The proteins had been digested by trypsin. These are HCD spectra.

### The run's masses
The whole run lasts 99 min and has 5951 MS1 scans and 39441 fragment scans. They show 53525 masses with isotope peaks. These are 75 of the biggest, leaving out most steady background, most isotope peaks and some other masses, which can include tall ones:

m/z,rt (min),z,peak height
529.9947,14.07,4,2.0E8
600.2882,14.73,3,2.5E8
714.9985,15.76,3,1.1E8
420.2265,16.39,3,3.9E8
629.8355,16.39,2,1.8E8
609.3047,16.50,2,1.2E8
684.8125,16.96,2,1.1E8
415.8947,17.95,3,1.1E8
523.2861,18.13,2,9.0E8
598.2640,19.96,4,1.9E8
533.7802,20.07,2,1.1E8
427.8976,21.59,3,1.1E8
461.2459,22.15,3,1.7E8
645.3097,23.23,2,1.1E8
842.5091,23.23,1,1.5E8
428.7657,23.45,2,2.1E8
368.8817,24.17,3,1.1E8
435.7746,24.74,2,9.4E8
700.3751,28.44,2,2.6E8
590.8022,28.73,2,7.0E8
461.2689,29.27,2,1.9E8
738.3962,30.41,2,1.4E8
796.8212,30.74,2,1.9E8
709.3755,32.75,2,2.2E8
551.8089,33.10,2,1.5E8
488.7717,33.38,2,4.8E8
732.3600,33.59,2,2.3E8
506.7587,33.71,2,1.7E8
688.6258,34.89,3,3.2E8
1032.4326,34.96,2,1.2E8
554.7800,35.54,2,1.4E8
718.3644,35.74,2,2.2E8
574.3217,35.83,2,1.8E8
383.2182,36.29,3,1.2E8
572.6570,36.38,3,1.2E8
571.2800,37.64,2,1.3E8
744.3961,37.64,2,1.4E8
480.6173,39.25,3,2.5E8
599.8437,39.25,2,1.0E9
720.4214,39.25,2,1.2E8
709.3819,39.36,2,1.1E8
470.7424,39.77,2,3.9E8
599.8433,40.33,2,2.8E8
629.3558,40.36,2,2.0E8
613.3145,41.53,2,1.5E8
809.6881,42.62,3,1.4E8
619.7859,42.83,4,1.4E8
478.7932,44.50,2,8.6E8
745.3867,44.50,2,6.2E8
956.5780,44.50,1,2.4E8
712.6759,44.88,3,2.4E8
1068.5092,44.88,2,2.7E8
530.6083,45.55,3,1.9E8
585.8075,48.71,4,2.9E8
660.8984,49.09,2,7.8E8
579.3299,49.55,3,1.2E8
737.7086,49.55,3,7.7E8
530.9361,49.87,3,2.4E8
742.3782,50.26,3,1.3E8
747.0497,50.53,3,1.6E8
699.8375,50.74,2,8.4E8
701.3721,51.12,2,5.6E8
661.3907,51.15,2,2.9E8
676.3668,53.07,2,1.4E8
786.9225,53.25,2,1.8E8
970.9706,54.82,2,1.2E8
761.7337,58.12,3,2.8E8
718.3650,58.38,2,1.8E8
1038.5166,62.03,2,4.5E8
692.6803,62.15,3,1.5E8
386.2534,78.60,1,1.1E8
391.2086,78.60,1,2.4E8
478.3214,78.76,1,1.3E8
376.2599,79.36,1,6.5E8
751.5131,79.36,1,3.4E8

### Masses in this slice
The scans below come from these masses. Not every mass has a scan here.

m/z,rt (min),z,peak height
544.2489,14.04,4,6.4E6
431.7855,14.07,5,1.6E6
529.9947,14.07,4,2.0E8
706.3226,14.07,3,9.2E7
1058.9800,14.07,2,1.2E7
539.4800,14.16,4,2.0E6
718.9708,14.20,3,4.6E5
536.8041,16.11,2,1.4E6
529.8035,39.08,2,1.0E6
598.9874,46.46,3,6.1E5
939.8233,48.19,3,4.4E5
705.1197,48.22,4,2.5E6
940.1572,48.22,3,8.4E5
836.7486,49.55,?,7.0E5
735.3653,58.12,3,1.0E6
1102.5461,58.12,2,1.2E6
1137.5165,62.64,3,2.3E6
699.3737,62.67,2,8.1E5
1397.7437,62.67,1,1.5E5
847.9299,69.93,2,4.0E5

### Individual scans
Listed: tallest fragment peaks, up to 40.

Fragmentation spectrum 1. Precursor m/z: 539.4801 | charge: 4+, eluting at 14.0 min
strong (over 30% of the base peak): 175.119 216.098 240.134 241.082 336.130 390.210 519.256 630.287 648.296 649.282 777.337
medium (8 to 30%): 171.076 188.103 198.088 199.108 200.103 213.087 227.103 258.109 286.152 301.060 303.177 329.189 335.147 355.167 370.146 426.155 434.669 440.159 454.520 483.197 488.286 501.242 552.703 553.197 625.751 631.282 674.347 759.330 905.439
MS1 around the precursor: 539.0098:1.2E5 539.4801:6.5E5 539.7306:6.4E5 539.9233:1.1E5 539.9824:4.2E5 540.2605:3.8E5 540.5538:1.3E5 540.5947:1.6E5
Candidate peptides:
* QSHFASAEPEQKEEESQR, carrying a calcium ion in place of two protons (+37.947 Da) at an undetermined site	90%
Identified fragments:
- 175.119: y1
- 188.103: a2
- 198.088: b2-H2O
- 199.108: int. PE-CO
- 216.098: b2
- 227.103: int. PE
- 258.109: int. EQ
- 286.152: y2-NH3
- 303.177: y2
- 335.147: b3-H2O
- 336.130: b3-NH3
- 390.210: y3
- 440.159: b8-NH3^2+
- 483.197: b4-NH3
- 501.242: y4-H2O
- 519.256: y4
- 552.703: b10-H2O^2+
- 553.197: b10-NH3^2+
- 625.751: b11^2+
- 630.287: y10^2+
- 648.296: y5
- 759.330: y6-H2O
- 777.337: y6
- 905.439: y7

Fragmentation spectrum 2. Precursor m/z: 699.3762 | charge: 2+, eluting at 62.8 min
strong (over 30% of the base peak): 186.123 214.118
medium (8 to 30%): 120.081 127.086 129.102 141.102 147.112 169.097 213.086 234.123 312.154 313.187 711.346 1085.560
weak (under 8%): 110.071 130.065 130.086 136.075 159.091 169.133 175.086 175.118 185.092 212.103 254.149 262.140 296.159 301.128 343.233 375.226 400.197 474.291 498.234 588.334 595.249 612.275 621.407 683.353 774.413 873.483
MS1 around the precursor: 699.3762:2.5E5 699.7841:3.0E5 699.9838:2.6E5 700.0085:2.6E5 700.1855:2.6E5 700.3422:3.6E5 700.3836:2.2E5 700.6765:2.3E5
Candidate peptides:
* NVVPDVWNVLDK	99%
Identified fragments:
- 129.102: y1-H2O
- 130.086: y1-NH3
- 147.112: y1
- 159.091: imm(W)
- 185.092: int. PD-CO
- 186.123: a2
- 213.086: int. PD
- 214.118: b2
- 262.140: y2
- 296.159: b3-NH3
- 301.128: int. WN
- 312.154: int. VPD
- 313.187: b3
- 375.226: y3
- 400.197: int. VWN
- 474.291: y4
- 498.234: int. PDVW
- 588.334: y5
- 612.275: int. PDVWN
- 711.346: int. PDVWNV
- 774.413: y6
- 873.483: y7
- 1085.560: y9

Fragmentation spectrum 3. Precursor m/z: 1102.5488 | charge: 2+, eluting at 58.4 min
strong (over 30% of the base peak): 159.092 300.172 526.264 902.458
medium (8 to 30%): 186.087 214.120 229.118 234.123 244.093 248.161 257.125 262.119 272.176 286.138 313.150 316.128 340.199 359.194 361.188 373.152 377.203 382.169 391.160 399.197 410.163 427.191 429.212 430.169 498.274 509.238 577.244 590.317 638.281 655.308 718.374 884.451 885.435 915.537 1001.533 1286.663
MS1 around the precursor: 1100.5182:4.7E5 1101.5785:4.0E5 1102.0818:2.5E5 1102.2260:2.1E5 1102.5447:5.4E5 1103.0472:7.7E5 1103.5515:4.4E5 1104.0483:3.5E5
Candidate peptides:
* IWENFVEGEVVPSGANVETK	90%
Identified fragments:
- 159.092: imm(W)
- 186.087: int. AN
- 214.120: int. NV
- 229.118: int. VE
- 234.123: int. NF-CO
- 244.093: int. EN
- 248.161: y2
- 262.119: int. NF
- 272.176: a2
- 286.138: int. VEG
- 300.172: b2
- 313.150: int. PSGA
- 316.128: int. WE
- 359.194: y3-H2O
- 361.188: int. NFV
- 373.152: int. ENF-H2O
- 377.203: y3
- 391.160: int. ENF
- 427.191: int. PSGAN
- 429.212: b3
- 526.264: int. PSGANV
- 577.244: int. WENF
- 590.317: y5
- 718.374: y7
- 884.451: y9-H2O
- 885.435: y9-NH3
- 902.458: y9
- 1001.533: y10
- 1286.663: y13

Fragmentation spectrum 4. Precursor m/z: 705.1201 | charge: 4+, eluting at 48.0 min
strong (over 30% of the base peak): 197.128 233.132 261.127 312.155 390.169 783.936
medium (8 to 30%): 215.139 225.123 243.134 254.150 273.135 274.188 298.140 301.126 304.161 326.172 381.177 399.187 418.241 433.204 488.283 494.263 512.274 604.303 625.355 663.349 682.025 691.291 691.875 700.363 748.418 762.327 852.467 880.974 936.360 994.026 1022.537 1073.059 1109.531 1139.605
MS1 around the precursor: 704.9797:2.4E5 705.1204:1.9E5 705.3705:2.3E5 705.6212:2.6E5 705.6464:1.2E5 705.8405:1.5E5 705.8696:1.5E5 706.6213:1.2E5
Candidate peptides:
* M[Oxidation]IELGITGPEGHALSRPPVLEGEATAR	99%
Identified fragments:
- 197.128: b2-CH4SO
- 215.139: int. IT
- 225.123: int. IE-H2O
- 233.132: a2
- 243.134: int. IE
- 261.127: b2
- 326.172: b3-CH4SO
- 390.169: b3
- 418.241: y4
- 604.303: y6
- 682.025: y20^3+
- 691.875: y13^2+
- 748.418: y14^2+
- 783.936: y15^2+
- 852.467: y16^2+
- 880.974: y17^2+
- 994.026: y19^2+
- 1022.537: y20^2+
- 1073.059: y21^2+
- 1139.605: y11

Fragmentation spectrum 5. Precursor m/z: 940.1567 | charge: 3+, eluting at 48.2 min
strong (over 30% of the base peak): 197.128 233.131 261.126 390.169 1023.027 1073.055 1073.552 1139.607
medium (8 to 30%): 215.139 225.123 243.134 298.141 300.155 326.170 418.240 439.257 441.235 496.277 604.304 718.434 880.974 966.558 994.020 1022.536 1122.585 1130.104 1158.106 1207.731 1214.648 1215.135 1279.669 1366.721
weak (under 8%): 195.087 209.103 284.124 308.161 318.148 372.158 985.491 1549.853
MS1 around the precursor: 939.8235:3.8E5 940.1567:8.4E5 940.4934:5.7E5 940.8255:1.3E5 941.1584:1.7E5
Candidate peptides:
* M[Oxidation]IELGITGPEGHALSRPPVLEGEATAR picked at isotope +1	90%
Identified fragments:
- 195.087: int. GH
- 197.128: b2-CH4SO
- 209.103: int. HA
- 215.139: int. IT
- 225.123: int. IE-H2O
- 233.131: a2
- 243.134: int. IE
- 261.126: b2
- 284.124: int. GPE
- 300.155: int. ELG
- 326.170: b3-CH4SO
- 372.158: b3-H2O
- 390.169: b3
- 418.240: y4
- 439.257: b4-CH4SO
- 496.277: b5-CH4SO
- 604.304: y6
- 880.974: y17^2+
- 994.020: y19^2+
- 1022.536: y20^2+
- 1073.055: y21^2+
- 1073.552: y21^2+ isotope
- 1122.585: y11-NH3
- 1139.607: y11
- 1158.106: y23^2+
- 1214.648: y24^2+

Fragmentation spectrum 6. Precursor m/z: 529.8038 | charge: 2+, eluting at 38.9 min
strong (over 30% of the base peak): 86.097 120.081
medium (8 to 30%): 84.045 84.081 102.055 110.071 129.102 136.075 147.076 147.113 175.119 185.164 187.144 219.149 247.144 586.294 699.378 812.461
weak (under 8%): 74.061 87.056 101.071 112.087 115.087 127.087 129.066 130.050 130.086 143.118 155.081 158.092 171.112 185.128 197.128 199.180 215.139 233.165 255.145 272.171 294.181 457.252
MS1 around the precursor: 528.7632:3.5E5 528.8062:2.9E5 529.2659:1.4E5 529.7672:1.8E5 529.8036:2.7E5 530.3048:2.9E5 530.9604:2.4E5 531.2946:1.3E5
Candidate peptides:
* VFLLEANPR	99%
Identified fragments:
- 84.045: imm(E-H2O)
- 86.097: imm(L/I)
- 87.056: imm(N)
- 102.055: imm(E)
- 112.087: imm(R-NH3)
- 120.081: imm(F)
- 158.092: y1-NH3
- 175.119: y1
- 219.149: a2
- 247.144: b2
- 255.145: y2-NH3
- 272.171: y2
- 457.252: y4
- 586.294: y5
- 699.378: y6
- 812.461: y7

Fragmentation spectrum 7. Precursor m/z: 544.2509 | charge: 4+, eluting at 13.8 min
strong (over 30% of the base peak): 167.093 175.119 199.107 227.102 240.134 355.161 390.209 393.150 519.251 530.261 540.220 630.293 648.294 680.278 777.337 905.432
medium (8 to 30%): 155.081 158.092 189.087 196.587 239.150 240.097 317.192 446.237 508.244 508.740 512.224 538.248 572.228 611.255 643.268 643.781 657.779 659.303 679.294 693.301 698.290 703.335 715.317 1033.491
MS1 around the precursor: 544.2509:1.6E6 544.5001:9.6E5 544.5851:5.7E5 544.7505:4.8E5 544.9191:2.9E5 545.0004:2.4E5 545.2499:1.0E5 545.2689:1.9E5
Against scan 1, this peptide measures about 19.08 Da heavier. Shared peaks include scan 1's y1, y3, y4, y5, y6, y7 and y10^2+.
Candidate peptides:
* QSH[Carbamidomethyl]FASAEPEQKEEESQR	70%
Identified fragments:
- 158.092: y1-NH3
- 175.119: y1
- 196.587: b3-H2O^2+
- 199.107: int. EP-CO
- 227.102: int. EP
- 355.161: int. PEQ
- 390.209: y3
- 393.150: b3-NH3
- 508.244: y8-H2O^2+
- 508.740: y8-NH3^2+
- 519.251: y4
- 540.220: b4-NH3
- 611.255: b5-NH3
- 630.293: y10^2+
- 648.294: y5
- 698.290: b6-NH3
- 715.317: b6
- 777.337: y6
- 905.432: y7
- 1033.491: y8

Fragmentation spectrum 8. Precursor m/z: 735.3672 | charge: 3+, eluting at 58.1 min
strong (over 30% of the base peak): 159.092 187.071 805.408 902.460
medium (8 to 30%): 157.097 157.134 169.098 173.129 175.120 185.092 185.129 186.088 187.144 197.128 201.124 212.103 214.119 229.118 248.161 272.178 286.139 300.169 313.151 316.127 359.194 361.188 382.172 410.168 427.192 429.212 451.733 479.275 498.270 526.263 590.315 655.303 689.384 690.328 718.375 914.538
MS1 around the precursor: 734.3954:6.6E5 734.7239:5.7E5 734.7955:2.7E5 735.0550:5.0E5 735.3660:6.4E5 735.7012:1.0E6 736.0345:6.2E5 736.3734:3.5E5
Same neutral mass as scan 3, in a different charge state and at about the same time. Shared peaks include scan 3's b2, b3, y2, y5, y7 and y9.
Candidate peptides:
* IWENFVEGEVVPSGANVETK	90%
Identified fragments:
- 159.092: imm(W)
- 248.161: y2
- 272.178: a2
- 286.139: int. VEG
- 300.169: b2
- 313.151: int. PSGA
- 359.194: y3-H2O
- 361.188: int. NFV
- 427.192: int. PSGAN
- 429.212: b3
- 451.733: y9^2+
- 526.263: int. PSGANV
- 590.315: y5
- 690.328: b5
- 718.375: y7
- 805.408: y8
- 902.460: y9

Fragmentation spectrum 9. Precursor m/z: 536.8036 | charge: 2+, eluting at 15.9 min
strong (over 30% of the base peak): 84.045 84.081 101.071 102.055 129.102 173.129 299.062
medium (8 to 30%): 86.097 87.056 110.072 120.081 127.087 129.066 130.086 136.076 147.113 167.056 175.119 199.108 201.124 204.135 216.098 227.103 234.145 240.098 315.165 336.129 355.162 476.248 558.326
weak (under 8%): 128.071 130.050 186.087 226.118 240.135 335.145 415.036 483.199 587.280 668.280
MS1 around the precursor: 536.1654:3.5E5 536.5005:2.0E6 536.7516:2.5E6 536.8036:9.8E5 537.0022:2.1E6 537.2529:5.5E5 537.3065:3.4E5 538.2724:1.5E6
Candidate peptides:
* TVTNVGPAVSK	90%
Identified fragments:
- 84.081: imm(K-NH3)
- 87.056: imm(N)
- 129.102: y1-H2O
- 130.086: y1-NH3
- 147.113: y1
- 173.129: a2
- 201.124: b2
- 234.145: y2
- 558.326: y6

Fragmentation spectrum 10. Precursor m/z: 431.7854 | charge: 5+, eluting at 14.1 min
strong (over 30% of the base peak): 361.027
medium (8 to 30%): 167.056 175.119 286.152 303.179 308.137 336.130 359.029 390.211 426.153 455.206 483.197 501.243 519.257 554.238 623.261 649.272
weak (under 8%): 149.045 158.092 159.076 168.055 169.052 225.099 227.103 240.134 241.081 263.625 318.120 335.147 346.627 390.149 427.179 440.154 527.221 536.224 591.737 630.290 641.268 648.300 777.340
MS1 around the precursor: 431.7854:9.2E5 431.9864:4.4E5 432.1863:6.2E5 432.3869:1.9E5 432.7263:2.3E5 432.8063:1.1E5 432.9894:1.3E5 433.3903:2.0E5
Candidate peptides:
* QSHFASAEPEQKEEESQR and a calcium ion in place of two protons (+37.947 Da), position not fixed by the fragments	40%
Identified fragments:
- 158.092: y1-NH3
- 159.076: int. AS
- 175.119: y1
- 225.099: int. SH
- 227.103: int. EP
- 286.152: y2-NH3
- 303.179: y2
- 335.147: b3-H2O
- 336.130: b3-NH3
- 390.211: y3
- 483.197: b4-NH3
- 501.243: y4-H2O
- 519.257: y4
- 554.238: b5-NH3
- 591.737: y9-H2O^2+
- 630.290: y5-H2O
- 641.268: b6-NH3
- 648.300: y5
- 649.272: y10^2+
- 777.340: y6

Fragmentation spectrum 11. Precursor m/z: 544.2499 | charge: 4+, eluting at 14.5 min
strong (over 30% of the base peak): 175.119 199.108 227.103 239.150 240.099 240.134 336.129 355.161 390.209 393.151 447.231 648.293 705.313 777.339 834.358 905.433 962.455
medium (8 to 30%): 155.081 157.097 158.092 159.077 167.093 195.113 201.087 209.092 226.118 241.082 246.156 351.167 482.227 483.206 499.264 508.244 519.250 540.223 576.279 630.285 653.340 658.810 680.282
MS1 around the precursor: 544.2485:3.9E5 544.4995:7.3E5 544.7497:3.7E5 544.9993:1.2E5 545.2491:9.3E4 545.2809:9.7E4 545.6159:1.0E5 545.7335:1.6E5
Candidate peptides:
* QSHFASAEPEQK[Carbamidomethyl]EEESQR	30%
Identified fragments:
- 158.092: y1-NH3
- 175.119: y1
- 336.129: b3-NH3
- 355.161: int. PEQ
- 390.209: y3
- 483.206: b4-NH3
- 519.250: y4
- 630.285: y5-H2O
- 648.293: y5
- 658.810: y10^2+
- 777.339: y6
- 962.455: y7

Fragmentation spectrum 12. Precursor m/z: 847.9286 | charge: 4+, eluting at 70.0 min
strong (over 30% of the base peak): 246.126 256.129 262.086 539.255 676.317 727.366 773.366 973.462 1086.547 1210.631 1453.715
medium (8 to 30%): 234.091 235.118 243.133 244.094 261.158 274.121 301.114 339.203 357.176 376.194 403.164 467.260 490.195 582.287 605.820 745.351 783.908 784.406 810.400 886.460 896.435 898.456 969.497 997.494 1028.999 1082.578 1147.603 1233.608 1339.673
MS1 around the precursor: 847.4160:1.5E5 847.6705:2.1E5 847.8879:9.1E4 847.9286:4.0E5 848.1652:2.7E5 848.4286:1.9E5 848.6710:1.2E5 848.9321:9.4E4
Candidate peptides:
* YPQLQDLDILVSC[Carbamidomethyl]VEIN[Deamidated]KGALMLPHYNSR picked at isotope +1	75%
* YPQLQDLDILVSC[Carbamidomethyl]VEINKGALMLPHYNSR picked at isotope +2	15%
Identified fragments (best match):
- 339.203: int. PQL
- 357.176: int. LQD
- 376.194: y3
- 467.260: int. PQLQ
- 539.255: y4
- 582.287: int. PQLQD
- 676.317: y5
- 745.351: b6
- 773.366: y6
- 886.460: y7
- 973.462: b8
- 1086.547: b9

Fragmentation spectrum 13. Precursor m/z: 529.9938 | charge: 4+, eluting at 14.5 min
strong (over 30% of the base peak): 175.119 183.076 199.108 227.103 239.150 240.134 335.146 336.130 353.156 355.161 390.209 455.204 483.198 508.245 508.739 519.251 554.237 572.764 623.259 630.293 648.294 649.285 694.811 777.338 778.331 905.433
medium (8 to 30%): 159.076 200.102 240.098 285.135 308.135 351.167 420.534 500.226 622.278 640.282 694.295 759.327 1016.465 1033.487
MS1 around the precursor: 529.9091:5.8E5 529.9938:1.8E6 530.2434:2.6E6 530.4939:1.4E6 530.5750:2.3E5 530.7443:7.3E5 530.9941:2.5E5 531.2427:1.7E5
Compared with scan 1, the neutral mass is about 37.95 Da lighter. Recurring here: scan 1's y1, y3, y4, y5, y6, y7 and y10^2+.
Candidate peptides:
* QSHFASAEPEQKEEESQR	99%
Identified fragments:
- 159.076: int. AS
- 175.119: y1
- 199.108: int. EP-CO
- 227.103: int. EP
- 285.135: int. HF
- 335.146: b3-H2O
- 336.130: b3-NH3
- 353.156: b3
- 355.161: int. PEQ
- 390.209: y3
- 420.534: y10^3+
- 483.198: b4-NH3
- 500.226: b4
- 508.245: y8-H2O^2+
- 508.739: y8-NH3^2+
- 519.251: y4
- 554.237: b5-NH3
- 572.764: y9-H2O^2+
- 630.293: y10^2+
- 640.282: b6-H2O
- 648.294: y5
- 694.811: y11^2+
- 759.327: y6-H2O
- 777.338: y6
- 905.433: y7
- 1016.465: y8-NH3
- 1033.487: y8

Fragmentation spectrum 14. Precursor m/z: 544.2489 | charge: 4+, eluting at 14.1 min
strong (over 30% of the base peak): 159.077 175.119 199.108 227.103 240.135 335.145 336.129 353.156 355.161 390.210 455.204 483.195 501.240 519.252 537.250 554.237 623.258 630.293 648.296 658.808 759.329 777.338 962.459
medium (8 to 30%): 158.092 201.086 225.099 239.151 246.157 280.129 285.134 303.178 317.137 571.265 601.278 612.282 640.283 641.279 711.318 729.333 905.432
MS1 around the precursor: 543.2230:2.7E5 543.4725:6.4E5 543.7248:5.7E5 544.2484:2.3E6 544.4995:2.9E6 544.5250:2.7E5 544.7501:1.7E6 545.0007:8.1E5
Candidate peptides: unidentified

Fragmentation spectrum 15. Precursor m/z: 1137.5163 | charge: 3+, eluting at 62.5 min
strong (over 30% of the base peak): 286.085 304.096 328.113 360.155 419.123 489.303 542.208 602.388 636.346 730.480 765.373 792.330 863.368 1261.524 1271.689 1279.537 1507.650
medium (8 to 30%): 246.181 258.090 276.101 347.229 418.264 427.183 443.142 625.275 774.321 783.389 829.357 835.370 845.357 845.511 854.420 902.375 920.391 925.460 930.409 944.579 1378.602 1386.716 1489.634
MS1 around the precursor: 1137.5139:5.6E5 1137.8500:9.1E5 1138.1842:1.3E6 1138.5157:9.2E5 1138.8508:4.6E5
Candidate peptides:
* EGYTGFHAGPFDVEC[Propionamide]EDVDPDDVDKLAATVK	70%
Identified fragments:
- 246.181: y2
- 276.101: int. EC[Propionamide]-CO
- 286.085: int. EC[Propionamide]-H2O
- 304.096: int. EC[Propionamide]
- 328.113: int. DPD
- 347.229: y3
- 360.155: int. PFD
- 418.264: y4
- 419.123: int. C[Propionamide]ED
- 427.183: int. DVDP
- 443.142: int. DPDD
- 489.303: y5
- 542.208: int. PDDVD
- 602.388: y6
- 636.346: y12^2+
- 730.480: y7
- 774.321: b7-H2O
- 792.330: b7
- 835.370: a8
- 845.357: b8-H2O
- 845.511: y8
- 863.368: b8
- 902.375: b9-H2O
- 920.391: b9
- 944.579: y9
- 1261.524: b12-H2O
- 1271.689: y12
- 1279.537: b12
- 1378.602: b13
- 1386.716: y13
- 1489.634: b14-H2O
- 1507.650: b14

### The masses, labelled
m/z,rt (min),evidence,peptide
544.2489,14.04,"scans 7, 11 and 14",QSH[Carbamidomethyl]FASAEPEQKEEESQR (uncertain)
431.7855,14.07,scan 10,QSHFASAEPEQKEEESQR + a calcium ion in place of two protons (+37.947 Da) (site open) (only a guess)
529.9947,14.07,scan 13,QSHFASAEPEQKEEESQR
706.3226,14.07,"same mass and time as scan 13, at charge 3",QSHFASAEPEQKEEESQR
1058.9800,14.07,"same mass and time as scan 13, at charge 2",QSHFASAEPEQKEEESQR
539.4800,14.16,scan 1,QSHFASAEPEQKEEESQR with a calcium ion in place of two protons (+37.947 Da); the site is not settled
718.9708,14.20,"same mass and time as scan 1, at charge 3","QSHFASAEPEQKEEESQR and a calcium ion in place of two protons (+37.947 Da), position not fixed by the fragments"
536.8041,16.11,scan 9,TVTNVGPAVSK
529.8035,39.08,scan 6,VFLLEANPR
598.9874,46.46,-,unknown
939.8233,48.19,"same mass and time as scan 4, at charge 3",M[Oxidation]IELGITGPEGHALSRPPVLEGEATAR
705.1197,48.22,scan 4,M[Oxidation]IELGITGPEGHALSRPPVLEGEATAR
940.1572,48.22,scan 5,M[Oxidation]IELGITGPEGHALSRPPVLEGEATAR picked at isotope +1
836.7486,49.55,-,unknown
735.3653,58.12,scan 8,IWENFVEGEVVPSGANVETK
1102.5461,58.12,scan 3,IWENFVEGEVVPSGANVETK
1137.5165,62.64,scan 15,EGYTGFHAGPFDVEC[Propionamide]EDVDPDDVDKLAATVK (uncertain)
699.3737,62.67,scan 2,NVVPDVWNVLDK
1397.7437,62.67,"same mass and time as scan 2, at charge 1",NVVPDVWNVLDK
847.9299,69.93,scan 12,YPQLQDLDILVSC[Carbamidomethyl]VEIN[Deamidated]KGALMLPHYNSR picked at isotope +1 (uncertain)